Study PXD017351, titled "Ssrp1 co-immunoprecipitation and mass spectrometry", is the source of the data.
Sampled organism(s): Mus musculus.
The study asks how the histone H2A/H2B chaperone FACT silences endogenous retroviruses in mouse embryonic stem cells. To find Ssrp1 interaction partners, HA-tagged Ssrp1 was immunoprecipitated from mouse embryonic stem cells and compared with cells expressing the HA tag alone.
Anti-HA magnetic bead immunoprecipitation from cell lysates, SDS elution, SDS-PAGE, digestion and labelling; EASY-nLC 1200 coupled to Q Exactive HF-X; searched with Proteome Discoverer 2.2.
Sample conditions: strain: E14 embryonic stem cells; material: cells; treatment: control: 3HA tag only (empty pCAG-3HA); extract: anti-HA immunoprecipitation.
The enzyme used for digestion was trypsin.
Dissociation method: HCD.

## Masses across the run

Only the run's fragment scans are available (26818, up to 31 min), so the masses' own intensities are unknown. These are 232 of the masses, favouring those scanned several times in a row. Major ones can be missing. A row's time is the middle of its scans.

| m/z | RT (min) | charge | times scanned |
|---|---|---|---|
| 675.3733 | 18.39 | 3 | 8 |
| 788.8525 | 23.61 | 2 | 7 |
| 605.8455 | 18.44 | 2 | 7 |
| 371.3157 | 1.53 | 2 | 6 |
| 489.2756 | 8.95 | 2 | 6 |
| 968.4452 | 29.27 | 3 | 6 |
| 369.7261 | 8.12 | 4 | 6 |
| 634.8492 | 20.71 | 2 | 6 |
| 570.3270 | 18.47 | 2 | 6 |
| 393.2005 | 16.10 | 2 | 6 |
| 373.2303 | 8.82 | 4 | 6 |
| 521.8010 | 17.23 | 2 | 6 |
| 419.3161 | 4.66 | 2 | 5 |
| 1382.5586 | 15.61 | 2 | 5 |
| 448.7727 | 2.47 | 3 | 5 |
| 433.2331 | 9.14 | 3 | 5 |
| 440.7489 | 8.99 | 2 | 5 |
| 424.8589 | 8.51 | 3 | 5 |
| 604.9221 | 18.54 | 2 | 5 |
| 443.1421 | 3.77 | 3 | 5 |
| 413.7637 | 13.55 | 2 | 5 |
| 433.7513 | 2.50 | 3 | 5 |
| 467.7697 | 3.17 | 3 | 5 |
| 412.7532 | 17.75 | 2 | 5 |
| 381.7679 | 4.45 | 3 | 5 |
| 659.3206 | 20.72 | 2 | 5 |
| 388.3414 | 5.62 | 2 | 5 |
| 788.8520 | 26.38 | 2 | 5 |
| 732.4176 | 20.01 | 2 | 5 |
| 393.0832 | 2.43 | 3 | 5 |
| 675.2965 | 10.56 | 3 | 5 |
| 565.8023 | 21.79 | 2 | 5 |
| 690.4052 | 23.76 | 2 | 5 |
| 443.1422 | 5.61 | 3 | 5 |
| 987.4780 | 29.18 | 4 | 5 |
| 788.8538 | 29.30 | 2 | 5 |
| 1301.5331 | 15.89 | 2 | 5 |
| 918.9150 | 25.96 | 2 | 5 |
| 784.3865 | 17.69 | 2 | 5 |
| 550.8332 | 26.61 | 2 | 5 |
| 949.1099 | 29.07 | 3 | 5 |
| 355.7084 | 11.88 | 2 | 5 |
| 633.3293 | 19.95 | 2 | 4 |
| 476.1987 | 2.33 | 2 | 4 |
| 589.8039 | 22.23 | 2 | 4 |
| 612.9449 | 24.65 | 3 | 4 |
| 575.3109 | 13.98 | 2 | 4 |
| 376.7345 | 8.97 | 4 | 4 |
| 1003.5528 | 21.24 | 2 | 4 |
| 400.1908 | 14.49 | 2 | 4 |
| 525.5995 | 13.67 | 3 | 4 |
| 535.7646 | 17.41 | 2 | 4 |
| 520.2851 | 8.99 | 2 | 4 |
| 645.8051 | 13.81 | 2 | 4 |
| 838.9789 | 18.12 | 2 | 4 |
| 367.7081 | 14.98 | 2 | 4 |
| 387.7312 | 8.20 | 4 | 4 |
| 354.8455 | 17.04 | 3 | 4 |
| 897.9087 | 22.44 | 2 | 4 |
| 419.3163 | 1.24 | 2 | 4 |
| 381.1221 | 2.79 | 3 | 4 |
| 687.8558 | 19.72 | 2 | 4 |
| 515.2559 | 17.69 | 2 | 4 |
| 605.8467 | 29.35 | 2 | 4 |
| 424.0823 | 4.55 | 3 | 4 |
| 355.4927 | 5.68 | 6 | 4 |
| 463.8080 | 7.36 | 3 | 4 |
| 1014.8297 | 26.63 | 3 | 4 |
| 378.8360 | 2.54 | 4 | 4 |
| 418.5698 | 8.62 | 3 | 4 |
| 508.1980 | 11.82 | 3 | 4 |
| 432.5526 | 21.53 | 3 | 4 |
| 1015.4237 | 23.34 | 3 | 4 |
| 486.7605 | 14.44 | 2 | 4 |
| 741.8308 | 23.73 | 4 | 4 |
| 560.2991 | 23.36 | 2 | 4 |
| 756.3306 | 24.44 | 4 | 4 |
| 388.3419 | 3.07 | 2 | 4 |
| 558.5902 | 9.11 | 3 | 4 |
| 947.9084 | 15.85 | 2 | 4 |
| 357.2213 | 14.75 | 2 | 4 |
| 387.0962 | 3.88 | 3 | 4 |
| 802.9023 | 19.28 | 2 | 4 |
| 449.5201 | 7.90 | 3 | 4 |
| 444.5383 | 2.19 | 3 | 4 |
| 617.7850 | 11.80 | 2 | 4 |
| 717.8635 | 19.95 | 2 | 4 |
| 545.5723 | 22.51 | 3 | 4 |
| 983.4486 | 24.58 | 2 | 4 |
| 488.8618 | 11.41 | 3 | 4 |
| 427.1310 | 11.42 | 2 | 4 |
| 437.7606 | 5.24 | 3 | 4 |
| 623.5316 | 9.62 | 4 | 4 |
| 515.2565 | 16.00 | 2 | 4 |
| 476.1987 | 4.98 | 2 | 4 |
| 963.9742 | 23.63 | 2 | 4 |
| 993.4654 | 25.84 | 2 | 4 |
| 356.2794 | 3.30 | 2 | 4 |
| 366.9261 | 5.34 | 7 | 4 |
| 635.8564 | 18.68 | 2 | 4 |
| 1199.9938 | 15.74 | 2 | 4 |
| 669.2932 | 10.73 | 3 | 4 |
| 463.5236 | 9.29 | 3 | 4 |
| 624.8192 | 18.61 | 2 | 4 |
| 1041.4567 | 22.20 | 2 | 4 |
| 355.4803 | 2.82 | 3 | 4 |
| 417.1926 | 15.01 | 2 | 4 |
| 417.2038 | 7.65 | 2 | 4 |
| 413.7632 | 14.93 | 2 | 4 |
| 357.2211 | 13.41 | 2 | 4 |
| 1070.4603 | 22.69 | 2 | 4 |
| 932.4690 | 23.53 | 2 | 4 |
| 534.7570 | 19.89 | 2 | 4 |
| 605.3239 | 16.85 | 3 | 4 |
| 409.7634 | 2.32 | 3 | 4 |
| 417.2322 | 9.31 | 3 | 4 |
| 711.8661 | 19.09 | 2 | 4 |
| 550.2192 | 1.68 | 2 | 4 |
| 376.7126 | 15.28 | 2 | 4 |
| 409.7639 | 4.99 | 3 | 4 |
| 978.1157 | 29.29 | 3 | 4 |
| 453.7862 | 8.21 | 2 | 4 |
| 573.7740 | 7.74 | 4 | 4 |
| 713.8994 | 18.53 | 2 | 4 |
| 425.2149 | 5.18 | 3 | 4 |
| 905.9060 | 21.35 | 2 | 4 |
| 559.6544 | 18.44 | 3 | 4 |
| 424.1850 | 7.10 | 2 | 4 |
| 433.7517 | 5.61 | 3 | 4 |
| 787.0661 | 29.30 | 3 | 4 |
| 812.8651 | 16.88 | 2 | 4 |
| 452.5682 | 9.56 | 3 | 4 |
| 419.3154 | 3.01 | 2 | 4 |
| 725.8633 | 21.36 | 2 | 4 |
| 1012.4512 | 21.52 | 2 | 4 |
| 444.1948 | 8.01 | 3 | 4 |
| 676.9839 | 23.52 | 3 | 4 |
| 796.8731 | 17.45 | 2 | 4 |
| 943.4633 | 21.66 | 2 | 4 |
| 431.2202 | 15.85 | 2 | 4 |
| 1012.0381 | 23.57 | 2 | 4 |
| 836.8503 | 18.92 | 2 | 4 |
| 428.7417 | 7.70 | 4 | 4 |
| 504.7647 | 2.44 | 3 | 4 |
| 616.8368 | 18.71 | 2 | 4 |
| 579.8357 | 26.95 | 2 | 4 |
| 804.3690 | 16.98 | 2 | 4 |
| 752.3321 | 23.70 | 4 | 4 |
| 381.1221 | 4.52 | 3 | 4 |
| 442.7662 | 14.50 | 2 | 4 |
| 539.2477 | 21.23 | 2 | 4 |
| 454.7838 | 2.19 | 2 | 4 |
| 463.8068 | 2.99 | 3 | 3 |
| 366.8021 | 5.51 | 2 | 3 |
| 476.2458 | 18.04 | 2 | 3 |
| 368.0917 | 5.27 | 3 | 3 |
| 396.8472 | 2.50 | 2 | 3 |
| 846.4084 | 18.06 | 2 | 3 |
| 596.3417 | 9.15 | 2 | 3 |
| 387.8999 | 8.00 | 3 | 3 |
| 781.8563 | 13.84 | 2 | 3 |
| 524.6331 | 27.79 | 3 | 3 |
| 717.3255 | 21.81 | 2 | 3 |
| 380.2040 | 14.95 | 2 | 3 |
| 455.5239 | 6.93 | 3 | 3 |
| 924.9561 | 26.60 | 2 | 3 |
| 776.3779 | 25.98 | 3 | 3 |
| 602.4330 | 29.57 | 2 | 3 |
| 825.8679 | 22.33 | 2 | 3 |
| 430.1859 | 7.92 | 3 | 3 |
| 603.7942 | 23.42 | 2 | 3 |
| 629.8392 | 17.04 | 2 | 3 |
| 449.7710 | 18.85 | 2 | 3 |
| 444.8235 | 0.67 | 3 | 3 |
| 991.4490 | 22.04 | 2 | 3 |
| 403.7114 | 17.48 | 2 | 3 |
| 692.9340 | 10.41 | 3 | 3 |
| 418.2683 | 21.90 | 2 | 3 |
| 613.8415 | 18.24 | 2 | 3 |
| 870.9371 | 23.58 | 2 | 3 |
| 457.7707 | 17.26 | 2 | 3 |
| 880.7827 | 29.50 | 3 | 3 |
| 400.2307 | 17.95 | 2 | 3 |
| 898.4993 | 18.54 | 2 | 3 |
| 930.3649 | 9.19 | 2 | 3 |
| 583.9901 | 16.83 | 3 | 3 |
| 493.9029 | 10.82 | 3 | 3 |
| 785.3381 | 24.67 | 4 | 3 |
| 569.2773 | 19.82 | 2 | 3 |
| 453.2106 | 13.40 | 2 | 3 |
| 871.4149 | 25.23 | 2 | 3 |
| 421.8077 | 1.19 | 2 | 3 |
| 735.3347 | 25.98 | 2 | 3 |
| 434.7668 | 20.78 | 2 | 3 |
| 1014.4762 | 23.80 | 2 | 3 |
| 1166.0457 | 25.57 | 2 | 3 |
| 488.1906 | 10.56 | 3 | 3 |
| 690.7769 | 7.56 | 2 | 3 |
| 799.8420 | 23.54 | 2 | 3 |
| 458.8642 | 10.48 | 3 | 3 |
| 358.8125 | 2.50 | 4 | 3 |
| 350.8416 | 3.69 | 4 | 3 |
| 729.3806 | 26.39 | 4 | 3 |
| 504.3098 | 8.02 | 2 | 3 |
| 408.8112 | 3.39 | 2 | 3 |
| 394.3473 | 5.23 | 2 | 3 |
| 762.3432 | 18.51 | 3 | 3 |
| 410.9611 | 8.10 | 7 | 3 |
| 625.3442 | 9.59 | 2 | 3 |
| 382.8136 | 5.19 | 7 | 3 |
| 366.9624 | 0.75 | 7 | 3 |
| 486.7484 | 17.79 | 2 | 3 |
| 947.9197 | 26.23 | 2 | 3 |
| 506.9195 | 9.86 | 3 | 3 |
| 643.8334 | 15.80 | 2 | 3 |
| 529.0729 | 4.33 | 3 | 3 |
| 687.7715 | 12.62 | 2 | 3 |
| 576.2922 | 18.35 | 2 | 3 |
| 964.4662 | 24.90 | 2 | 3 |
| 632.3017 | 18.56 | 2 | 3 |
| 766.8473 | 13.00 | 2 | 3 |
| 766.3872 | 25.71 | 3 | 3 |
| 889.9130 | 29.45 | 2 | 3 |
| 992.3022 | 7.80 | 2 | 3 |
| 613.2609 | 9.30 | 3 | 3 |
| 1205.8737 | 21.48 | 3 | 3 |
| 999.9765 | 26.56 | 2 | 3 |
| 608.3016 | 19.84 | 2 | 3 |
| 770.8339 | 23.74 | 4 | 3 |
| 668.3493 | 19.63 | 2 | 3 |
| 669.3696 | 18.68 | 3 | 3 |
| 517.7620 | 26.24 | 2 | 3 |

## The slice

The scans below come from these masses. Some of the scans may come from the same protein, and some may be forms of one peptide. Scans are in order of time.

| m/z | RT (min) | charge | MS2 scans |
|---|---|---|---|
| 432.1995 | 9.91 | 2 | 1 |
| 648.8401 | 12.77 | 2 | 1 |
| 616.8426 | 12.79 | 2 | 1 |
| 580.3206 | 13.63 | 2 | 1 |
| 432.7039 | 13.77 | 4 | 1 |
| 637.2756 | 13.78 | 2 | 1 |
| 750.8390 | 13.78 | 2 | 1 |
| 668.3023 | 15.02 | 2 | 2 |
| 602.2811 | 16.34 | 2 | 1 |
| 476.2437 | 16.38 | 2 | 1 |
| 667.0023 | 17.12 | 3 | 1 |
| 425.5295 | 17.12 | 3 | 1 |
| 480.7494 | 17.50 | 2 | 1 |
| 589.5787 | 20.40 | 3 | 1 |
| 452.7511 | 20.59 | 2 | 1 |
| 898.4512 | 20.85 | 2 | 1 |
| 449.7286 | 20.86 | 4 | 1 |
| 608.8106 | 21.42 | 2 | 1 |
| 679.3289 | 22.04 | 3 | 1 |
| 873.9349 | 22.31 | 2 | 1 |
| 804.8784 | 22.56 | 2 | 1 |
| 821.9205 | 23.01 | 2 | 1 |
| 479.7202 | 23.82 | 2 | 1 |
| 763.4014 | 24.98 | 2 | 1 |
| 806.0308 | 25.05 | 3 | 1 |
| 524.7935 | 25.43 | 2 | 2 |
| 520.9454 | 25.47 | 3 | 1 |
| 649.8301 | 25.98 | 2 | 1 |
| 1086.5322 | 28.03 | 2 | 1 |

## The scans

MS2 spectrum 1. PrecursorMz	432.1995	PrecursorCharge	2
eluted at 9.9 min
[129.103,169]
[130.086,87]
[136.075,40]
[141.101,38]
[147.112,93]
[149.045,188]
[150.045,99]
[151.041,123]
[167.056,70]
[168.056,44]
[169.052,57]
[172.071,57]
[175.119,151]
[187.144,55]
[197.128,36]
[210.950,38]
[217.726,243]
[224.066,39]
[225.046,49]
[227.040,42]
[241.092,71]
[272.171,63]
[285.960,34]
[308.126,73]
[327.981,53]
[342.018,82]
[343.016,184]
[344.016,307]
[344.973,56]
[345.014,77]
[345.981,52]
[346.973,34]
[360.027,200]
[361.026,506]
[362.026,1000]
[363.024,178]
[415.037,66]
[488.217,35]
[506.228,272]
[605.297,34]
Best candidate: NGSVPTC[+58.0055]K
Match probability: 0.90
Protein: Unconventional myosin-Ib (Myo1b, P46735)
Ions assigned: 147.112 = y1+ +K; 308.126 = y2+ +C[+58.0055]; 506.228 = y4+ +PT; 605.297 = y5+ +V; 172.071 = b2+ +NG; 129.103 = y1-H2O+; 130.086 = y1-NH3+; 488.217 = y4-H2O+; 241.092 = b3-H2O+

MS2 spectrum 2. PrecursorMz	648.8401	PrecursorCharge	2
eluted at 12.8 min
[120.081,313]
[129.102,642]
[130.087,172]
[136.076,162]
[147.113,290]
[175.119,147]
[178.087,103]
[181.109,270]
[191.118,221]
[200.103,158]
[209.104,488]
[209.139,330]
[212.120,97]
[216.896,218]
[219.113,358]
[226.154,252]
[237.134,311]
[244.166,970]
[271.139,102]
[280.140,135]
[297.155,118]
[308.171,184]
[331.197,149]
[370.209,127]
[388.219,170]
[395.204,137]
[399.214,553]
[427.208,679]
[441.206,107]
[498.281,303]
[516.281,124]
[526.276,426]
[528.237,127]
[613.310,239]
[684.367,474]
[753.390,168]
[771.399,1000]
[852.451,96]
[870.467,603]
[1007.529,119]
Best candidate: FAAHVSPAQGSPK
Match probability: 0.99
Protein: Transcription factor EB (Tfeb, Q9R210)
Ions assigned: 147.113 = y1+ +K; 244.166 = y2+ +P; 331.197 = y3+ +S; 388.219 = y4+ +G; 516.281 = y5+ +Q; 684.367 = y7+ +PA; 771.399 = y8+ +S; 870.467 = y9+ +V; 1007.529 = y10+ +H; 219.113 = b2+ +FA; 427.208 = b4+ +AH; 526.276 = b5+ +V; 613.310 = b6+ +S; 129.102 = y1-H2O+; 130.087 = y1-NH3+; 226.154 = y2-H2O+; 370.209 = y4-H2O+; 753.390 = y8-H2O+; 852.451 = y9-H2O+; 191.118 = a2+; 399.214 = a4+; 498.281 = a5+; 181.109 = int AH-CO; 200.103 = int AQ; 209.104 = int AH; 209.139 = int HV-CO; 237.134 = int HV; 280.140 = int AAH; 297.155 = int PAQ; 308.171 = int AHV; 395.204 = int AHVS; 441.206 = int PAQGS; 120.081 = imm(F)

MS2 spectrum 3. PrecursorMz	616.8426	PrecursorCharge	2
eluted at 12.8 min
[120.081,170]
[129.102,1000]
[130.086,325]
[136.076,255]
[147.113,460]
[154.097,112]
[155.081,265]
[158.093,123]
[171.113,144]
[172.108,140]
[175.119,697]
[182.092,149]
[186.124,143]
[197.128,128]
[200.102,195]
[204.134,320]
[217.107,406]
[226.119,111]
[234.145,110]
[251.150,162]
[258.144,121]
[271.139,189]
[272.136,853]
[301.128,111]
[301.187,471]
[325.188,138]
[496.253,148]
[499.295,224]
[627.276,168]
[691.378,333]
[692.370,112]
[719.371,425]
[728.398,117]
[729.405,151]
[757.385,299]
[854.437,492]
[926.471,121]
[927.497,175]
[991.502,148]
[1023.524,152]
Best candidate: KLHYNVTTTR
Match probability: 0.90
Protein: Maternal embryonic leucine zipper kinase (Melk, Q61846)
Ions assigned: 175.119 = y1+ +R; 691.378 = y6+; 854.437 = y7+ +Y; 991.502 = y8+ +H; 496.253 = y8++; 158.093 = y1-NH3+; 136.076 = imm(Y)

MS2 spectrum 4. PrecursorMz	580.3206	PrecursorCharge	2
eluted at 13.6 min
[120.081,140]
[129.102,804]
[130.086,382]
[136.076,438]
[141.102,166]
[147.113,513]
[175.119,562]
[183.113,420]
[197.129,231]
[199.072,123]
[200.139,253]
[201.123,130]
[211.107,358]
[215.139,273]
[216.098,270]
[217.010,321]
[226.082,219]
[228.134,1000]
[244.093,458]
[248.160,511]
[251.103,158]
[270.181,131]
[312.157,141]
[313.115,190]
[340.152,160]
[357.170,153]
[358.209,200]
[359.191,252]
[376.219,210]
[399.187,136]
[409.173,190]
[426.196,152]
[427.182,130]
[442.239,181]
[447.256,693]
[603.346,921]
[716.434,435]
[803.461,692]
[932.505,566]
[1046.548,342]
Best candidate: INESIK(+27.99)AQTK
Match probability: 0.90
Protein: Unconventional myosin-Ib (Myo1b, P46735)
Ions assigned: 147.113 = y1+ +K; 248.160 = y2+ +T; 376.219 = y3+ +Q; 447.256 = y4+ +A; 603.346 = y5+ +K(+27.99); 716.434 = y6+ +I; 803.461 = y7+ +S; 932.505 = y8+ +E; 1046.548 = y9+ +N; 228.134 = b2+ +IN; 129.102 = y1-H2O+; 130.086 = y1-NH3+; 358.209 = y3-H2O+; 359.191 = y3-NH3+; 211.107 = b2-NH3+; 340.152 = b3-NH3+; 426.196 = b4-H2O+; 427.182 = b4-NH3+; 200.139 = a2+; 183.113 = int SI-H2O; 201.123 = int SI; 216.098 = int NE-CO; 226.082 = int NE-H2O; 244.093 = int NE; 270.181 = int IK(+27.99)

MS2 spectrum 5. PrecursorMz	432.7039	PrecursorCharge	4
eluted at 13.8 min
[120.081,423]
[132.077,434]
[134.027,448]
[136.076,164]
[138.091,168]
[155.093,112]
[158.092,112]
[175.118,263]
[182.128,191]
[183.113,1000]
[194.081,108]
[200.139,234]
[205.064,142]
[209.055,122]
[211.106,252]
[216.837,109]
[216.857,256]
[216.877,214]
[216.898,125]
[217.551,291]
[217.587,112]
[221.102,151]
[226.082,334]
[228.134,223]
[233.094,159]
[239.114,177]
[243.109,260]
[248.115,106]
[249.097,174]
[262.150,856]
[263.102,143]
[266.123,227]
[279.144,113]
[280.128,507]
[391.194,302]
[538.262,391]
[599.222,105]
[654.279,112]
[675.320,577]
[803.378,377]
Best candidate: LNQVC[+58.0055]ATHQHFESR
Match probability: 0.90
Protein: Unconventional myosin-Ib (Myo1b, P46735)
Ions assigned: 175.118 = y1+ +R; 262.150 = y2+ +S; 391.194 = y3+ +E; 538.262 = y4+ +F; 675.320 = y5+ +H; 803.378 = y6+ +Q; 228.134 = b2+ +LN; 158.092 = y1-NH3+; 211.106 = b2-NH3+; 200.139 = a2+; 120.081 = imm(F)

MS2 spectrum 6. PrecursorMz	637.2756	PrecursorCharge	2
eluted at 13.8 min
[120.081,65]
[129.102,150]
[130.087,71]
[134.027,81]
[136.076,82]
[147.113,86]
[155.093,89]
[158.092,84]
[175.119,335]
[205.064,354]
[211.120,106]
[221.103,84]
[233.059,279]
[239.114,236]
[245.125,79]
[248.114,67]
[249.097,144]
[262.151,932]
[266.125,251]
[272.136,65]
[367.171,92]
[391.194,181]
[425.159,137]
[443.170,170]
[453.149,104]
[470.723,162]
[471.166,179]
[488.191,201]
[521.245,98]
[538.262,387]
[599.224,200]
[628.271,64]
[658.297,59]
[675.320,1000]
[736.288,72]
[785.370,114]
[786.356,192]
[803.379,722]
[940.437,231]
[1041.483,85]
Relative to scan 5, the neutral mass is about 454.25 Da lighter. Shared peaks include that scan's y1+, y2+, y3+, y4+, y5+ and y6+.
Best candidate: C[+58.0055]ATHQHFESR
Match probability: 0.90
Protein: Unconventional myosin-Ib (Myo1b, P46735)
Ions assigned: 175.119 = y1+ +R; 262.151 = y2+ +S; 391.194 = y3+ +E; 538.262 = y4+ +F; 675.320 = y5+ +H; 803.379 = y6+ +Q; 940.437 = y7+ +H; 470.723 = y7++; 1041.483 = y8+ +T; 521.245 = y8++; 233.059 = b2+ +C[+58.0055]A; 471.166 = b4+ +TH; 599.224 = b5+ +Q; 736.288 = b6+ +H; 158.092 = y1-NH3+; 245.125 = y2-NH3+; 658.297 = y5-NH3+; 785.370 = y6-H2O+; 786.356 = y6-NH3+; 134.027 = a1+; 205.064 = a2+; 443.170 = a4+; 628.271 = prec-H2O++; 211.120 = int TH-CO; 221.103 = int TH-H2O; 239.114 = int TH; 266.125 = int HQ; 367.171 = int THQ; 120.081 = imm(F)

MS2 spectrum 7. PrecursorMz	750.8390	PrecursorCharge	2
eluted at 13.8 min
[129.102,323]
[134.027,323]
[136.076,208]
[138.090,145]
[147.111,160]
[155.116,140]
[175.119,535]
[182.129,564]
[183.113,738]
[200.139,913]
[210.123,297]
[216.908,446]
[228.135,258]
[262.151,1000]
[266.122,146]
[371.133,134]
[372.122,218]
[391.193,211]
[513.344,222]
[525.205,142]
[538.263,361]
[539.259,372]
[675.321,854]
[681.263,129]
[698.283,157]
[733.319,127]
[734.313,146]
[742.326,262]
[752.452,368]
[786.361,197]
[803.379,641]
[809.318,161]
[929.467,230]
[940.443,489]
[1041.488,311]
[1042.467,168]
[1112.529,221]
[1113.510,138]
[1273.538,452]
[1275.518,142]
Compared with scan 5, the neutral mass is about 227.12 Da lighter. Recurring here: scan 5's y1+, y2+, y3+, y4+, y5+ and y6+.
Best candidate: QVC[+58.0055]ATHQHFESR
Match probability: 0.90
Protein: Unconventional myosin-Ib (Myo1b, P46735)
Ions assigned: 175.119 = y1+ +R; 262.151 = y2+ +S; 391.193 = y3+ +E; 538.263 = y4+ +F; 675.321 = y5+ +H; 803.379 = y6+ +Q; 940.443 = y7+ +H; 1041.488 = y8+ +T; 1112.529 = y9+ +A; 1273.538 = y10+ +C[+58.0055]; 228.135 = b2+ +QV; 786.361 = y6-NH3+; 210.123 = b2-H2O+; 372.122 = b3-NH3+; 681.263 = b6-NH3+; 809.318 = b7-NH3+; 200.139 = a2+; 742.326 = prec-NH3++

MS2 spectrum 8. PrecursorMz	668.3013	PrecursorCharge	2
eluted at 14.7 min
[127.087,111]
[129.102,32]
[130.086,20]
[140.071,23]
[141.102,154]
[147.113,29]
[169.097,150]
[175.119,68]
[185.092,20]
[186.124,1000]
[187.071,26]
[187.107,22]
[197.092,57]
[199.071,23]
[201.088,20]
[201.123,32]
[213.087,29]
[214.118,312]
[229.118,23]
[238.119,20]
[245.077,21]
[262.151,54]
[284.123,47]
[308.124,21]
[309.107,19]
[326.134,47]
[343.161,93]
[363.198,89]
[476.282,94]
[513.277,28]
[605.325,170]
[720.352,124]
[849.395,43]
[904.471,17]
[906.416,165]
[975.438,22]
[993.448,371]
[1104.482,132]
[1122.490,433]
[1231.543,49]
Best candidate: NVESGEDELTSR
Match probability: 0.90
Protein: Serine/threonine-protein phosphatase PGAM5, mitochondrial (Pgam5, Q8BX10)
Ions assigned: 175.119 = y1+ +R; 262.151 = y2+ +S; 363.198 = y3+ +T; 476.282 = y4+ +L; 605.325 = y5+ +E; 720.352 = y6+ +D; 849.395 = y7+ +E; 906.416 = y8+ +G; 993.448 = y9+ +S; 1122.490 = y10+ +E; 214.118 = b2+ +NV; 343.161 = b3+ +E; 975.438 = y9-H2O+; 1104.482 = y10-H2O+; 197.092 = b2-NH3+; 326.134 = b3-NH3+; 186.124 = a2+; 187.071 = int GE; 201.123 = int VE-CO; 229.118 = int VE; 245.077 = int ED

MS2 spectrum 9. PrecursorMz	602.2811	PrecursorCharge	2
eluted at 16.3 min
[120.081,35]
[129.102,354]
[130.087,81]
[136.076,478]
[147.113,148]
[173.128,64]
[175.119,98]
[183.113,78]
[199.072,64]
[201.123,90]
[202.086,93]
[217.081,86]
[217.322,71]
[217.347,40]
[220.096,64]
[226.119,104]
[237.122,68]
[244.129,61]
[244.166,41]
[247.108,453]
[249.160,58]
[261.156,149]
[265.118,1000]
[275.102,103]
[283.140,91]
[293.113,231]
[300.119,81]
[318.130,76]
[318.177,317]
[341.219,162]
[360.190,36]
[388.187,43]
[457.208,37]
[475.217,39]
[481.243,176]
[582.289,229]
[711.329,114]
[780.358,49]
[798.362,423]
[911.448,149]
Best candidate: EYLSETYGNK
Match probability: 0.99
Protein: Transcription factor EB (Tfeb, Q9R210)
Ions assigned: 147.113 = y1+ +K; 261.156 = y2+ +N; 318.177 = y3+ +G; 481.243 = y4+ +Y; 582.289 = y5+ +T; 711.329 = y6+ +E; 798.362 = y7+ +S; 911.448 = y8+ +L; 293.113 = b2+ +EY; 129.102 = y1-H2O+; 130.087 = y1-NH3+; 244.129 = y2-NH3+; 780.358 = y7-H2O+; 275.102 = b2-H2O+; 388.187 = b3-H2O+; 475.217 = b4-H2O+; 265.118 = a2+; 173.128 = int LS-CO; 183.113 = int LS-H2O; 199.072 = int SE-H2O; 201.123 = int LS; 217.081 = int SE; 300.119 = int SET-H2O; 318.130 = int SET; 136.076 = imm(Y)

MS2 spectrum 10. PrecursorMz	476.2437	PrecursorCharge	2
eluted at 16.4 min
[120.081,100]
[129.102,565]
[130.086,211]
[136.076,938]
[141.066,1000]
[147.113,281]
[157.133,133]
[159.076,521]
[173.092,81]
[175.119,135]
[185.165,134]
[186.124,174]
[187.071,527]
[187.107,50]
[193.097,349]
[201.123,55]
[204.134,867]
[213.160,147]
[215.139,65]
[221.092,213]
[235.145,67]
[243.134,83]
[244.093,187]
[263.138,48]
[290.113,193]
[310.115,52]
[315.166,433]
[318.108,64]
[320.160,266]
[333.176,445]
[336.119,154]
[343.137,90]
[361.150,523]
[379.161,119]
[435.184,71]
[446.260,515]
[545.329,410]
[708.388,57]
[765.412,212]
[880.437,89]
Best candidate: ADGYVLEGK
Match probability: 0.99
Protein: Small ribosomal subunit protein eS8 (Rps8, P62242)
Ions assigned: 147.113 = y1+ +K; 204.134 = y2+ +G; 333.176 = y3+ +E; 446.260 = y4+ +L; 545.329 = y5+ +V; 708.388 = y6+ +Y; 765.412 = y7+ +G; 880.437 = y8+ +D; 187.071 = b2+ +AD; 244.093 = b3+ +G; 129.102 = y1-H2O+; 130.086 = y1-NH3+; 186.124 = y2-H2O+; 187.107 = y2-NH3+; 315.166 = y3-H2O+; 159.076 = a2+; 185.165 = int VL-CO; 193.097 = int GY-CO; 213.160 = int VL; 215.139 = int LE-CO; 221.092 = int GY; 235.145 = int YV-CO; 243.134 = int LE; 263.138 = int YV; 320.160 = int GYV; 336.119 = int DGY; 435.184 = int DGYV; 136.076 = imm(Y)

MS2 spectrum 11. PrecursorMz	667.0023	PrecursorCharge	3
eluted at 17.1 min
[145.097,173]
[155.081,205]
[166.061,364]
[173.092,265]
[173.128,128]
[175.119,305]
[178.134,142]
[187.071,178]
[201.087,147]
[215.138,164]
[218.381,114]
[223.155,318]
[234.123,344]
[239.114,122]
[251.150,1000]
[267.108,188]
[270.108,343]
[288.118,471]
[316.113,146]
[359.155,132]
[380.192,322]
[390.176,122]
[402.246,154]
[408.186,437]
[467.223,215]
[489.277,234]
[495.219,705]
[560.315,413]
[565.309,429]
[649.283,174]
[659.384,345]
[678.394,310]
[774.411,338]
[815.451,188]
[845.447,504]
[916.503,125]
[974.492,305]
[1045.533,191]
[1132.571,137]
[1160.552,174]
Best candidate: LHETVDATSETHIYQVR
Match probability: 0.99
Protein: Cleavage and polyadenylation specificity factor subunit 2 (Cpsf2, O35218)
Ions assigned: 175.119 = y1+ +R; 402.246 = y3+ +QV; 565.309 = y4+ +Y; 678.394 = y5+ +I; 815.451 = y6+ +H; 916.503 = y7+ +T; 1045.533 = y8+ +E; 1132.571 = y9+ +S; 251.150 = b2+ +LH; 380.192 = b3+ +E; 223.155 = a2+; 467.223 = int HETV
Probably mixed in: ATDAEADVASLNR, charge 2, m/z 666.82; its peaks: 173.092 = b2+; 288.118 = b3+; 359.155 = b4+; 489.277 = y4+; 560.315 = y5+; 659.384 = y6+; 774.411 = y7+; 845.447 = y8+; 974.492 = y9+; 1160.552 = y11+

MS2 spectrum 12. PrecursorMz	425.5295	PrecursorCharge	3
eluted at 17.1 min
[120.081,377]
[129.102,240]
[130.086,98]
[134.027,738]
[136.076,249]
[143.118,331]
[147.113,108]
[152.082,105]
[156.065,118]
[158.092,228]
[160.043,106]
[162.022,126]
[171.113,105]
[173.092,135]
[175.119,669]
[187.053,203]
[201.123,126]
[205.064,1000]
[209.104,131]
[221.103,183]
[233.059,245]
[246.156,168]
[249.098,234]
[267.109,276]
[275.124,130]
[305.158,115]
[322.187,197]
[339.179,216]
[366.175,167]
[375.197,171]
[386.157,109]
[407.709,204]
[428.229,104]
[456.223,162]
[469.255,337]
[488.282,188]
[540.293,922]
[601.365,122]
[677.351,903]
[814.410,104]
Best candidate: C[+58.0055]AVEHHAFFR
Match probability: 0.90
Protein: Band 4.1-like protein 5 (Epb41l5, Q8BGS1) (or a close relative)
Ions assigned: 175.119 = y1+ +R; 322.187 = y2+ +F; 469.255 = y3+ +F; 540.293 = y4+ +A; 677.351 = y5+ +H; 339.179 = y5++; 814.410 = y6+ +H; 407.709 = y6++; 233.059 = b2+ +C[+58.0055]A; 158.092 = y1-NH3+; 305.158 = y2-NH3+; 134.027 = a1+; 205.064 = a2+; 143.118 = int AV-CO; 171.113 = int AV; 209.104 = int HA; 249.098 = int EH-H2O; 267.109 = int EH; 275.124 = int HH; 366.175 = int VEH; 120.081 = imm(F)

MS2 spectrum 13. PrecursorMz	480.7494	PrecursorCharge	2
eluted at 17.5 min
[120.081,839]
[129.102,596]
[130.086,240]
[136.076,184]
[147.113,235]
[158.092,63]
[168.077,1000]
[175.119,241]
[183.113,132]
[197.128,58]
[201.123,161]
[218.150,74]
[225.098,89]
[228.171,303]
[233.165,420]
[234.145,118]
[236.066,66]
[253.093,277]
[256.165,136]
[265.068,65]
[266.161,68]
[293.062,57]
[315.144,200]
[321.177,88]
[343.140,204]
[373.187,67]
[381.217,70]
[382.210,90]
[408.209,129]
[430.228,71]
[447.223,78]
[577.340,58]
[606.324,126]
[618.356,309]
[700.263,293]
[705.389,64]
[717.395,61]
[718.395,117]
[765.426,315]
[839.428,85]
Best candidate: none found

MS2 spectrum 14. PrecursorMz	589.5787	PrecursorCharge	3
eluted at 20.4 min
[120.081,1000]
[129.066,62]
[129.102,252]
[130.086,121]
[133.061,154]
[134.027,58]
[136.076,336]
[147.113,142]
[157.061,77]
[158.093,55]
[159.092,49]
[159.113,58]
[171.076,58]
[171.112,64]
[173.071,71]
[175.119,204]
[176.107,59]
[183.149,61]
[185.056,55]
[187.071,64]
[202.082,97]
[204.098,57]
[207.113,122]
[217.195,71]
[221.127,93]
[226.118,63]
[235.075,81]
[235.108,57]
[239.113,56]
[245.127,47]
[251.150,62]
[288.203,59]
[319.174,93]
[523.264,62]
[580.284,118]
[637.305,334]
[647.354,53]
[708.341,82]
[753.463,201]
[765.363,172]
Best candidate: FSSC[+58.0055]GGGGGSFGAGGGFGSR
Match probability: 0.90
Protein: Keratin, type II cytoskeletal 1 (KRT1, P04264, Homo sapiens) (or a close relative), a common contaminant
Ions assigned: 175.119 = y1+ +R; 319.174 = y3+ +GS; 523.264 = y5+ +GF; 580.284 = y6+ +G; 637.305 = y7+ +G; 708.341 = y8+ +A; 765.363 = y9+ +G; 235.108 = b2+ +FS; 158.093 = y1-NH3+; 245.127 = y2-NH3+; 207.113 = a2+; 129.066 = int GA; 202.082 = int GGS; 120.081 = imm(F)

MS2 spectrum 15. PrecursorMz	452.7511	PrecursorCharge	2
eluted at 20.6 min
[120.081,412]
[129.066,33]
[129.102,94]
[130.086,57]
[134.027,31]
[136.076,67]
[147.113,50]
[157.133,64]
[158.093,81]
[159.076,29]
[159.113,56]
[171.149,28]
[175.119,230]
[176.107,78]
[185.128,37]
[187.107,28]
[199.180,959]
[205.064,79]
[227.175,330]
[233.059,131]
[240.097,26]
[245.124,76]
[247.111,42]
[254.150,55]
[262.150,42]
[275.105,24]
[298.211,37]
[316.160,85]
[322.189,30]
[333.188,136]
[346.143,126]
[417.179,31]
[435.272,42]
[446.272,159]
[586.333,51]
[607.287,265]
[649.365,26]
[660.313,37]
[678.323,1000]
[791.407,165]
Best candidate: LLAC[+58.0055]IASR
Match probability: 0.90
Protein: Small ribosomal subunit protein eS8 (Rps8, P62242)
Ions assigned: 175.119 = y1+ +R; 262.150 = y2+ +S; 333.188 = y3+ +A; 446.272 = y4+ +I; 607.287 = y5+ +C[+58.0055]; 678.323 = y6+ +A; 791.407 = y7+ +L; 227.175 = b2+ +LL; 298.211 = b3+ +A; 158.093 = y1-NH3+; 245.124 = y2-NH3+; 316.160 = y3-NH3+; 660.313 = y6-H2O+; 199.180 = a2+; 157.133 = int LA-CO; 159.076 = int AS; 185.128 = int LA; 205.064 = int AC[+58.0055]-CO; 233.059 = int AC[+58.0055]; 247.111 = int C[+58.0055]I-CO; 275.105 = int C[+58.0055]I; 346.143 = int LAC[+58.0055]; 417.179 = int AC[+58.0055]IA

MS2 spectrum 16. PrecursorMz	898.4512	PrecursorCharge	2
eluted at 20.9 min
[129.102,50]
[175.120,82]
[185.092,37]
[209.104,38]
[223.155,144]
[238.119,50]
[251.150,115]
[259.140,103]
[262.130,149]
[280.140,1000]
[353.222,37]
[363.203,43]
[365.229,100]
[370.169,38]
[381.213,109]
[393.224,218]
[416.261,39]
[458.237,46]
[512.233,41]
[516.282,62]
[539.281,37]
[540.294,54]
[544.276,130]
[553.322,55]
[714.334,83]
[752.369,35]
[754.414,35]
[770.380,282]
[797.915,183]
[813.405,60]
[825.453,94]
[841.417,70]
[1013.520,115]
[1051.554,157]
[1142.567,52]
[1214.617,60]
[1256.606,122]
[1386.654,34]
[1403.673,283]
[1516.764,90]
Best candidate: AAHIFNESLVC[+58.0055]HQIR
Match probability: 0.90
Protein: Unconventional myosin-Ib (Myo1b, P46735)
Ions assigned: 175.120 = y1+ +R; 416.261 = y3+ +QI; 553.322 = y4+ +H; 714.334 = y5+ +C[+58.0055]; 813.405 = y6+ +V; 1013.520 = y8+ +SL; 1142.567 = y9+ +E; 1256.606 = y10+ +N; 1403.673 = y11+ +F; 1516.764 = y12+ +I; 280.140 = b3+ +AAH; 393.224 = b4+ +I; 540.294 = b5+ +F; 1386.654 = y11-NH3+; 262.130 = b3-H2O+; 365.229 = a4+; 209.104 = int AH; 223.155 = int HI-CO; 251.150 = int HI

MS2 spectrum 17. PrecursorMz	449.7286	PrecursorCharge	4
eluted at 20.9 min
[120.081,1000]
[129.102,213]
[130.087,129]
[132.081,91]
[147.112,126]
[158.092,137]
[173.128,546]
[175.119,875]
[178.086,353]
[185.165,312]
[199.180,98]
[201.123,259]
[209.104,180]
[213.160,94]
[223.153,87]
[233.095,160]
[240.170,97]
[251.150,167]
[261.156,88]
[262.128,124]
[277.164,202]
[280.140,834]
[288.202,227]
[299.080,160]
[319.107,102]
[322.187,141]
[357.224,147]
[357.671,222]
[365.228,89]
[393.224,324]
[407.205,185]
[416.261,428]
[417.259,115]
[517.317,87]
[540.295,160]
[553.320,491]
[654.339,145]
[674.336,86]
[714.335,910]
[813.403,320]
The same neutral mass as scan 16, in a different charge state and at about the same time. Recurring here: that scan's b3+, b4+, b5+, y1+, y3+, y4+, y5+ and y6+.
Best candidate: AAHIFNESLVC[+58.0055]HQIR
Match probability: 0.90
Protein: Unconventional myosin-Ib (Myo1b, P46735)
Ions assigned: 175.119 = y1+ +R; 288.202 = y2+ +I; 416.261 = y3+ +Q; 553.320 = y4+ +H; 277.164 = y4++; 714.335 = y5+ +C[+58.0055]; 357.671 = y5++; 813.403 = y6+ +V; 407.205 = y6++; 280.140 = b3+ +AAH; 393.224 = b4+ +I; 540.295 = b5+ +F; 654.339 = b6+ +N; 158.092 = y1-NH3+; 262.128 = b3-H2O+; 365.228 = a4+; 173.128 = int SL-CO; 185.165 = int LV-CO; 201.123 = int SL; 209.104 = int AH; 213.160 = int LV; 223.153 = int HI-CO; 251.150 = int HI; 299.080 = int C[+58.0055]H; 322.187 = int AHI; 120.081 = imm(F)

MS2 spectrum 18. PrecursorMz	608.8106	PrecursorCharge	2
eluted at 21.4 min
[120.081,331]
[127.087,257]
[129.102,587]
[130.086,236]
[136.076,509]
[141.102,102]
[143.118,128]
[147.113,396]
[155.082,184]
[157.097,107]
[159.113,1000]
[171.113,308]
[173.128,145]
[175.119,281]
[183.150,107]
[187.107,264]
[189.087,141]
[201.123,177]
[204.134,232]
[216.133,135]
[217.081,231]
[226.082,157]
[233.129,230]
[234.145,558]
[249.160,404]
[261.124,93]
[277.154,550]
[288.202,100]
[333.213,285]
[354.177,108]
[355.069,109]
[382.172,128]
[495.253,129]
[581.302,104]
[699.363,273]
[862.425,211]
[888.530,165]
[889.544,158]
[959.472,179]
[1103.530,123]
Best candidate: IGSPYC[+58.0055]LHLR
Match probability: 0.90
Protein: Band 4.1-like protein 5 (Epb41l5, Q8BGS1)
Ions assigned: 175.119 = y1+ +R; 288.202 = y2+ +L; 699.363 = y5+ +C[+58.0055]LH; 862.425 = y6+ +Y; 959.472 = y7+ +P; 1103.530 = y9+ +GS; 171.113 = b2+ +IG; 143.118 = a2+; 136.076 = imm(Y)

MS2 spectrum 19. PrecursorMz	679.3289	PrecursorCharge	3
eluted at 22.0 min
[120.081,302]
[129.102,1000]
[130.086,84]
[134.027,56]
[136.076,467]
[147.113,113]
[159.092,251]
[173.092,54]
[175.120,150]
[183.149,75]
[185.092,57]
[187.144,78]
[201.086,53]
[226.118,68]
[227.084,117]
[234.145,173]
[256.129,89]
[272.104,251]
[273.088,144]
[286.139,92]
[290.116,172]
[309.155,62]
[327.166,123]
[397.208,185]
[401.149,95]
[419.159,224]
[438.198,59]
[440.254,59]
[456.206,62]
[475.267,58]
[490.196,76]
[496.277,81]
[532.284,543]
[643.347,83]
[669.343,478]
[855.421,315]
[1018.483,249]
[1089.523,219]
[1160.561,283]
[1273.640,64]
Best candidate: C[+58.0055]KEAATTIAAYWHGTQAR
Match probability: 0.90
Protein: Unconventional myosin-Ib (Myo1b, P46735)
Ions assigned: 175.120 = y1+ +R; 475.267 = y4+ +TQA; 532.284 = y5+ +G; 669.343 = y6+ +H; 855.421 = y7+ +W; 1089.523 = y9+ +AY; 1160.561 = y10+ +A; 1273.640 = y11+ +I; 290.116 = b2+ +C[+58.0055]K; 419.159 = b3+ +E; 490.196 = b4+ +A; 1018.483 = b10+; 272.104 = b2-H2O+; 273.088 = b2-NH3+; 401.149 = b3-H2O+; 134.027 = a1+; 173.092 = int AT; 201.086 = int EA; 136.076 = imm(Y); 159.092 = imm(W)

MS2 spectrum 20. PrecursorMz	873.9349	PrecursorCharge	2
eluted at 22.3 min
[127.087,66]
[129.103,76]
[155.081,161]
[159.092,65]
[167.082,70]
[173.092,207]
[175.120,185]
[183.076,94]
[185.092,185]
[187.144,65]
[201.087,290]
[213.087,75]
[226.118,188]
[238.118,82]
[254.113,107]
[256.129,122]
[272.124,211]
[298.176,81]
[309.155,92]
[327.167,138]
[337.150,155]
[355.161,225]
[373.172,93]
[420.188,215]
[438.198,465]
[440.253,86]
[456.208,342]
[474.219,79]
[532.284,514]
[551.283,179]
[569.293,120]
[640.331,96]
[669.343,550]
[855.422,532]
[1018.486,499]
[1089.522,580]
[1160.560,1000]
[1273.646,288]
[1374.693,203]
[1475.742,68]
Relative to scan 19, the neutral mass is about 289.11 Da lighter. Recurring here: that scan's y1+, y5+, y6+, y7+, y9+, y10+ and y11+. Moved by the same mass: that scan's b4+ to 201.087 (b2+ here).
Best candidate: EAATTIAAYWHGTQAR
Match probability: 0.99
Protein: Unconventional myosin-Ib (Myo1b, P46735)
Ions assigned: 175.120 = y1+ +R; 532.284 = y5+; 669.343 = y6+ +H; 855.422 = y7+ +W; 1018.486 = y8+ +Y; 1089.522 = y9+ +A; 1160.560 = y10+ +A; 1273.646 = y11+ +I; 1374.693 = y12+ +T; 1475.742 = y13+ +T; 201.087 = b2+ +EA; 272.124 = b3+ +A; 373.172 = b4+ +T; 474.219 = b5+ +T; 183.076 = b2-H2O+; 254.113 = b3-H2O+; 355.161 = b4-H2O+; 456.208 = b5-H2O+; 569.293 = b6-H2O+; 640.331 = b7-H2O+; 173.092 = a2+; 159.092 = imm(W)

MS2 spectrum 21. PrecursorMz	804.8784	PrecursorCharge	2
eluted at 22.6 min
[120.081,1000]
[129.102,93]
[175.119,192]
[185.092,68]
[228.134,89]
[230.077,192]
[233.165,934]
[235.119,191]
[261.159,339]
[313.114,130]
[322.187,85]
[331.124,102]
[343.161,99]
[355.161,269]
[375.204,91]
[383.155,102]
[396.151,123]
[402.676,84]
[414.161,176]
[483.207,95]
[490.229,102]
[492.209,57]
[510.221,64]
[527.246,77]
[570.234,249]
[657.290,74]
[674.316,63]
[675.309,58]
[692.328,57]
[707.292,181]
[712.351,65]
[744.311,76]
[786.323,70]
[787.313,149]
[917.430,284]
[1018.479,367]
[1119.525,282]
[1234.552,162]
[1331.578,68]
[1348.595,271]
Best candidate: FLNDTTLPHSC[+58.0055]FR
Match probability: 0.90
Protein: Unconventional myosin-Ib (Myo1b, P46735)
Ions assigned: 175.119 = y1+ +R; 322.187 = y2+ +F; 483.207 = y3+ +C[+58.0055]; 570.234 = y4+ +S; 707.292 = y5+ +H; 402.676 = y6++ +P; 917.430 = y7+ +L; 1018.479 = y8+ +T; 1119.525 = y9+ +T; 1234.552 = y10+ +D; 1348.595 = y11+ +N; 261.159 = b2+ +FL; 375.204 = b3+ +N; 490.229 = b4+ +D; 692.328 = b6+ +TT; 787.313 = y6-NH3+; 1331.578 = y11-NH3+; 674.316 = b6-H2O+; 233.165 = a2+; 228.134 = int LN; 230.077 = int ND; 235.119 = int PH; 313.114 = int NDT-H2O; 331.124 = int NDT; 343.161 = int LND; 120.081 = imm(F)

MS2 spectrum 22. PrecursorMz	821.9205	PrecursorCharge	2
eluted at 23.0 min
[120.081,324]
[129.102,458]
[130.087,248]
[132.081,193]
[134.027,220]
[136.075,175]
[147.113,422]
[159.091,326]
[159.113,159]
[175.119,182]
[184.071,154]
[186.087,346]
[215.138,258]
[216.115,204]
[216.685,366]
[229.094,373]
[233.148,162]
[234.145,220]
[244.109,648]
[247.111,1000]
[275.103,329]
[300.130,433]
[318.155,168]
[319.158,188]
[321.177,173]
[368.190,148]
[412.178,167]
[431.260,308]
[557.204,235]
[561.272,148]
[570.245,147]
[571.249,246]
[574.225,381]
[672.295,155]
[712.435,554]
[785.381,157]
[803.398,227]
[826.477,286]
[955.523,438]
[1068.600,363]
Best candidate: C[+58.0055]LNNAIENPALNAVK selected as M+1
Match probability: 0.90
Protein: Band 4.1-like protein 5 (Epb41l5, Q8BGS1)
Ions assigned: 147.113 = y1+ +K; 431.260 = y4+ +NAV; 712.435 = y7+ +PAL; 826.477 = y8+ +N; 955.523 = y9+ +E; 1068.600 = y10+ +I; 275.103 = b2+ +C[+58.0055]L; 574.225 = b5+ +NNA; 129.102 = y1-H2O+; 130.087 = y1-NH3+; 557.204 = b5-NH3+; 134.027 = a1+; 247.111 = a2+; 186.087 = int NA; 229.094 = int NN; 300.130 = int NNA

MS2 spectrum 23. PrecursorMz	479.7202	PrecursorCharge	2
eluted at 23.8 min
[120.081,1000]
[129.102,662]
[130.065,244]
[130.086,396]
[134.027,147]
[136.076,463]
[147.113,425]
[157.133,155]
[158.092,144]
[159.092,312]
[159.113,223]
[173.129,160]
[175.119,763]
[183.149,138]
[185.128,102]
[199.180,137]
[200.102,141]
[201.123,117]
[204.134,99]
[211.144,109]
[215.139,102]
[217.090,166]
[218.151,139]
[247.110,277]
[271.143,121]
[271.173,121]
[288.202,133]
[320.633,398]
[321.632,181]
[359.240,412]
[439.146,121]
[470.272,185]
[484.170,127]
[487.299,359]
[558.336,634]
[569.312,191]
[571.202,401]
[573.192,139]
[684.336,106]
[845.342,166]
Best candidate: IC[+58.0055]DFGFAK
Match probability: 0.90
Protein: Ribosomal protein S6 kinase alpha-1 (Rps6ka1, P18653) (or a close relative)
Ions assigned: 147.113 = y1+ +K; 218.151 = y2+ +A; 569.312 = y5+ +FGF; 684.336 = y6+ +D; 845.342 = y7+ +C[+58.0055]; 129.102 = y1-H2O+; 130.086 = y1-NH3+; 201.123 = y2-NH3+; 247.110 = a2+; 120.081 = imm(F)

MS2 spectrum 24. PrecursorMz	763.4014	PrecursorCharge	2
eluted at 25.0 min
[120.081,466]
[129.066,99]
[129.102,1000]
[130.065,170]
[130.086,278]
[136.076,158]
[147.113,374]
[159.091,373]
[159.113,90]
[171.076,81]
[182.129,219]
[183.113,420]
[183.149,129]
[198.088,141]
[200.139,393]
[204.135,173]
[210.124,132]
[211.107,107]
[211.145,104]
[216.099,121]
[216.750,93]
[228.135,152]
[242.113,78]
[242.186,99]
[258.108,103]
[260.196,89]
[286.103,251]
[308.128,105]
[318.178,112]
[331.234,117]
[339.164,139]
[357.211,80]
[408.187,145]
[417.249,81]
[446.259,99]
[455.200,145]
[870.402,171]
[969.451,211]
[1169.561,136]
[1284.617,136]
Best candidate: LKDSLVSSLQFC[+58.0055]K
Match probability: 0.90
Protein: Cleavage and polyadenylation specificity factor subunit 2 (Cpsf2, O35218)
Ions assigned: 147.113 = y1+ +K; 308.128 = y2+ +C[+58.0055]; 455.200 = y3+ +F; 870.402 = y7+; 1284.617 = y11+; 242.186 = b2+ +LK; 357.211 = b3+ +D; 129.102 = y1-H2O+; 130.086 = y1-NH3+; 120.081 = imm(F)

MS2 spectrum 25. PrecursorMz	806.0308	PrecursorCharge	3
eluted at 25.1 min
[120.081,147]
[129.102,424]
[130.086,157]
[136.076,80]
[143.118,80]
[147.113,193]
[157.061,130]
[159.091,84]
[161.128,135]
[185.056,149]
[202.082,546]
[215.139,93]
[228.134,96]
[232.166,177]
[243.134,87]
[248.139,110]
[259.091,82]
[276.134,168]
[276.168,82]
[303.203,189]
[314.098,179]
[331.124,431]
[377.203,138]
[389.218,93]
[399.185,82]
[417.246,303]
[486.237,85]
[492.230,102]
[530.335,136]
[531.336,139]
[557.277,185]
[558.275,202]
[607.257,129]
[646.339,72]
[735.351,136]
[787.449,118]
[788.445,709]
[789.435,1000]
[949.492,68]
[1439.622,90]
Best candidate: SNELEEFKAEC[+58.0055]ETLKDDTEK
Match probability: 0.90
Protein: Band 4.1-like protein 5 (Epb41l5, Q8BGS1)
Ions assigned: 147.113 = y1+ +K; 377.203 = y3+ +TE; 492.230 = y4+ +D; 607.257 = y5+ +D; 735.351 = y6+ +K; 949.492 = y8+ +TL; 1439.622 = y12+; 202.082 = b2+ +SN; 331.124 = b3+ +E; 129.102 = y1-H2O+; 130.086 = y1-NH3+; 185.056 = b2-NH3+; 314.098 = b3-NH3+; 120.081 = imm(F)

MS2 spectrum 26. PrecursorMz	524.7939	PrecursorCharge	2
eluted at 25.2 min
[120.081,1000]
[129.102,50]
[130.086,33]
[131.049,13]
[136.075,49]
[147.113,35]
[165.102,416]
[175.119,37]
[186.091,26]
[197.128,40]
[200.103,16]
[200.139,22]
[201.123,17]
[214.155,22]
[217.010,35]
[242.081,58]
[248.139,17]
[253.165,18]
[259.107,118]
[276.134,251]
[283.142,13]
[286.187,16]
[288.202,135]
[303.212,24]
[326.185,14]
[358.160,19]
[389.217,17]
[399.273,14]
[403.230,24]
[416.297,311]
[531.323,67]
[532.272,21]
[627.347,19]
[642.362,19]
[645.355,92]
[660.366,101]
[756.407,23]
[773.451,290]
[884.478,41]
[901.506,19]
Best candidate: FQLEDLRK
Match probability: 0.99
Protein: Unconventional myosin-Ib (Myo1b, P46735)
Ions assigned: 147.113 = y1+ +K; 303.212 = y2+ +R; 416.297 = y3+ +L; 531.323 = y4+ +D; 660.366 = y5+ +E; 773.451 = y6+ +L; 901.506 = y7+ +Q; 276.134 = b2+ +FQ; 389.217 = b3+ +L; 129.102 = y1-H2O+; 130.086 = y1-NH3+; 286.187 = y2-NH3+; 399.273 = y3-NH3+; 642.362 = y5-H2O+; 259.107 = b2-NH3+; 248.139 = a2+; 358.160 = int LED; 120.081 = imm(F)

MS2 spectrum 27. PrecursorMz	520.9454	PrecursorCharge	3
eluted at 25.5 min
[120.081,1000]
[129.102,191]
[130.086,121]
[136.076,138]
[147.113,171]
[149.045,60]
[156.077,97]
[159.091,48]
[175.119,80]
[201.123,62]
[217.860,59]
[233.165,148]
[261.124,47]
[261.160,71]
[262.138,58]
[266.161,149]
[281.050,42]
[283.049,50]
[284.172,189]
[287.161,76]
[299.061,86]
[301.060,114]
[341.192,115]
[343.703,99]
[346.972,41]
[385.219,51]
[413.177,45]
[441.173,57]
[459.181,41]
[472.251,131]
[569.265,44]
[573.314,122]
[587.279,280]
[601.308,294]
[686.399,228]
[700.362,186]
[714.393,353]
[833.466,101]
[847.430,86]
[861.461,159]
Best candidate: PSRPYLFLDSTHK
Match probability: 0.99
Protein: Unconventional myosin-Ib (Myo1b, P46735)
Ions assigned: 147.113 = y1+ +K; 284.172 = y2+ +H; 385.219 = y3+ +T; 472.251 = y4+ +S; 587.279 = y5+ +D; 700.362 = y6+ +L; 847.430 = y7+ +F; 341.192 = b3+ +PSR; 601.308 = b5+ +PY; 714.393 = b6+ +L; 861.461 = b7+ +F; 129.102 = y1-H2O+; 130.086 = y1-NH3+; 266.161 = y2-H2O+; 569.265 = y5-H2O+; 573.314 = a5+; 686.399 = a6+; 833.466 = a7+; 233.165 = int LF-CO; 261.124 = int PY; 261.160 = int LF; 441.173 = int DSTH; 120.081 = imm(F); 136.076 = imm(Y)

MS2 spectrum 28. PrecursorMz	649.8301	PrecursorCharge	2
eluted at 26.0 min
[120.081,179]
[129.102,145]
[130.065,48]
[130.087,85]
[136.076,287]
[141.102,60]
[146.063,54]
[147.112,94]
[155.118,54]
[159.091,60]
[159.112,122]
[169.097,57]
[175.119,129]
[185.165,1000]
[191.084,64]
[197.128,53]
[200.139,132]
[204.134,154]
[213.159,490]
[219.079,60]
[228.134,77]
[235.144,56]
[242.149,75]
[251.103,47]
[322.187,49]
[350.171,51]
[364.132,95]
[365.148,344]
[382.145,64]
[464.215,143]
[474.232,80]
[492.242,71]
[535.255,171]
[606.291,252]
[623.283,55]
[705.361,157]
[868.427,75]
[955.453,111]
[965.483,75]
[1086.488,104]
Best candidate: LVMSYVAAVC[+58.0055]GK
Match probability: 0.90
Protein: Unconventional myosin-Ib (Myo1b, P46735) (or a close relative)
Ions assigned: 147.112 = y1+ +K; 204.134 = y2+ +G; 365.148 = y3+ +C[+58.0055]; 464.215 = y4+ +V; 535.255 = y5+ +A; 606.291 = y6+ +A; 705.361 = y7+ +V; 868.427 = y8+ +Y; 955.453 = y9+ +S; 1086.488 = y10+ +M; 213.159 = b2+ +LV; 129.102 = y1-H2O+; 130.087 = y1-NH3+; 185.165 = a2+; 191.084 = int MS-CO; 219.079 = int MS; 242.149 = int VAA; 251.103 = int SY; 350.171 = int SYV; 364.132 = int MSY-H2O; 382.145 = int MSY; 136.076 = imm(Y)

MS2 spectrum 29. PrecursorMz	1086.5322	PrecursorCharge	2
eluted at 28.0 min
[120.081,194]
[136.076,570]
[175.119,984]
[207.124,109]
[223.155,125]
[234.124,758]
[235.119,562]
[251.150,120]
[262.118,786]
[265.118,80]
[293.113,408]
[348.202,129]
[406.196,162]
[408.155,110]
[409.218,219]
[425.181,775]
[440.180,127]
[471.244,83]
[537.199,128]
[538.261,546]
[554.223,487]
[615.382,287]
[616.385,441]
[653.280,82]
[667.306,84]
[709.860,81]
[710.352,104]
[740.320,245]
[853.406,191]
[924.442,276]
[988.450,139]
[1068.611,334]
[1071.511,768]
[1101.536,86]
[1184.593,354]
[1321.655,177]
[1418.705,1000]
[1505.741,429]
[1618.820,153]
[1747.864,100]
Best candidate: NFYELSPHIFALSDEAYR
Match probability: 0.90
Protein: Unconventional myosin-Ib (Myo1b, P46735)
Ions assigned: 175.119 = y1+ +R; 409.218 = y3+ +AY; 538.261 = y4+ +E; 740.320 = y6+ +SD; 853.406 = y7+ +L; 924.442 = y8+ +A; 1071.511 = y9+ +F; 1184.593 = y10+ +I; 1321.655 = y11+ +H; 1418.705 = y12+ +P; 709.860 = y12++; 1505.741 = y13+ +S; 1618.820 = y14+ +L; 1747.864 = y15+ +E; 262.118 = b2+ +NF; 425.181 = b3+ +Y; 554.223 = b4+ +E; 667.306 = b5+ +L; 988.450 = b8+ +SPH; 1101.536 = b9+ +I; 408.155 = b3-NH3+; 537.199 = b4-NH3+; 234.124 = a2+; 207.124 = int PH-CO; 223.155 = int HI-CO; 235.119 = int PH; 251.150 = int HI; 265.118 = int YE-CO; 293.113 = int YE; 348.202 = int PHI; 406.196 = int YEL; 440.180 = int FYE; 120.081 = imm(F); 136.076 = imm(Y)

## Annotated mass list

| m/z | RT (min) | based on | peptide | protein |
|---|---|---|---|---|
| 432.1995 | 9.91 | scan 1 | NGSVPTC[+58.0055]K | Myo1b |
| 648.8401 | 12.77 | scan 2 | FAAHVSPAQGSPK | Tfeb |
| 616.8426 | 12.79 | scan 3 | KLHYNVTTTR | Melk |
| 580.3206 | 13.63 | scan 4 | INESIK(+27.99)AQTK | Myo1b |
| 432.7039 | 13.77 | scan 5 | LNQVC[+58.0055]ATHQHFESR | Myo1b |
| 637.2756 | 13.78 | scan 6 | C[+58.0055]ATHQHFESR | Myo1b |
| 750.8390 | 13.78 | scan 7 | QVC[+58.0055]ATHQHFESR | Myo1b |
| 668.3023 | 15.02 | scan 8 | NVESGEDELTSR | Pgam5 |
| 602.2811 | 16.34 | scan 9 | EYLSETYGNK | Tfeb |
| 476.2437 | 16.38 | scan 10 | ADGYVLEGK | Rps8 |
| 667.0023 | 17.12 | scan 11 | LHETVDATSETHIYQVR | Cpsf2 |
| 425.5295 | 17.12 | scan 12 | C[+58.0055]AVEHHAFFR | Epb41l5 (or a close relative) |
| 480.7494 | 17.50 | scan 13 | not assigned | - |
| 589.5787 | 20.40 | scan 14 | FSSC[+58.0055]GGGGGSFGAGGGFGSR | KRT1 of Homo sapiens (or a close relative), a contaminant |
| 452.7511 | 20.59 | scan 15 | LLAC[+58.0055]IASR | Rps8 |
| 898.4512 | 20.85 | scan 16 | AAHIFNESLVC[+58.0055]HQIR | Myo1b |
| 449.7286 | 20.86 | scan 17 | AAHIFNESLVC[+58.0055]HQIR | Myo1b |
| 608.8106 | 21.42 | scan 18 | IGSPYC[+58.0055]LHLR | Epb41l5 |
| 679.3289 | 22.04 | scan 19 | C[+58.0055]KEAATTIAAYWHGTQAR | Myo1b |
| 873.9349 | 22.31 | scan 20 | EAATTIAAYWHGTQAR | Myo1b |
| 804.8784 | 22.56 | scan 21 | FLNDTTLPHSC[+58.0055]FR | Myo1b |
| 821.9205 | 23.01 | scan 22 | C[+58.0055]LNNAIENPALNAVK selected as M+1 | Epb41l5 |
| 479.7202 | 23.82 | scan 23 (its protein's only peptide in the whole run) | IC[+58.0055]DFGFAK | Rps6ka1 (or a close relative) (rests on one peptide) |
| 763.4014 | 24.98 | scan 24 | LKDSLVSSLQFC[+58.0055]K | Cpsf2 |
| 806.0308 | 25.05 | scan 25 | SNELEEFKAEC[+58.0055]ETLKDDTEK | Epb41l5 |
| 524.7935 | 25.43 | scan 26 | FQLEDLRK | Myo1b |
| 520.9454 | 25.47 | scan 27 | PSRPYLFLDSTHK | Myo1b |
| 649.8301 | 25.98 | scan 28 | LVMSYVAAVC[+58.0055]GK | Myo1b (or a close relative) |
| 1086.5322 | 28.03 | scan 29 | NFYELSPHIFALSDEAYR | Myo1b |

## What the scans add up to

- Scans 1, 4, 5, 6, 7, 16, 17, 19, 20, 21, 26, 27, 28 and 29: 13 peptides of Unconventional myosin-Ib (Myo1b, P46735). These scans cover residues 76-93, 120-131, 368-377, 479-492, 499-511, 603-617, 694-701, 779-796, 871-883 and 1088-1095 of its 1107 residues. 1 of the peptides could also come from a close relative.
- Scans 2 and 9: 2 peptides of Transcription factor EB (Tfeb, Q9R210). These scans cover residues 93-115 of its 475 residues.
- Scans 10 and 15: 2 peptides of Small ribosomal subunit protein eS8 (Rps8, P62242). These scans cover residues 171-178 and 185-193 of its 208 residues.
- Scans 11 and 24: 2 peptides of Cleavage and polyadenylation specificity factor subunit 2 (Cpsf2, O35218). These scans cover residues 593-622 of its 782 residues.
- Scans 12, 18, 22 and 25: 4 peptides of Band 4.1-like protein 5 (Epb41l5, Q8BGS1). These scans cover residues 110-119, 315-324, 488-507 and 542-556 of its 731 residues. 1 of the peptides could also come from a close relative.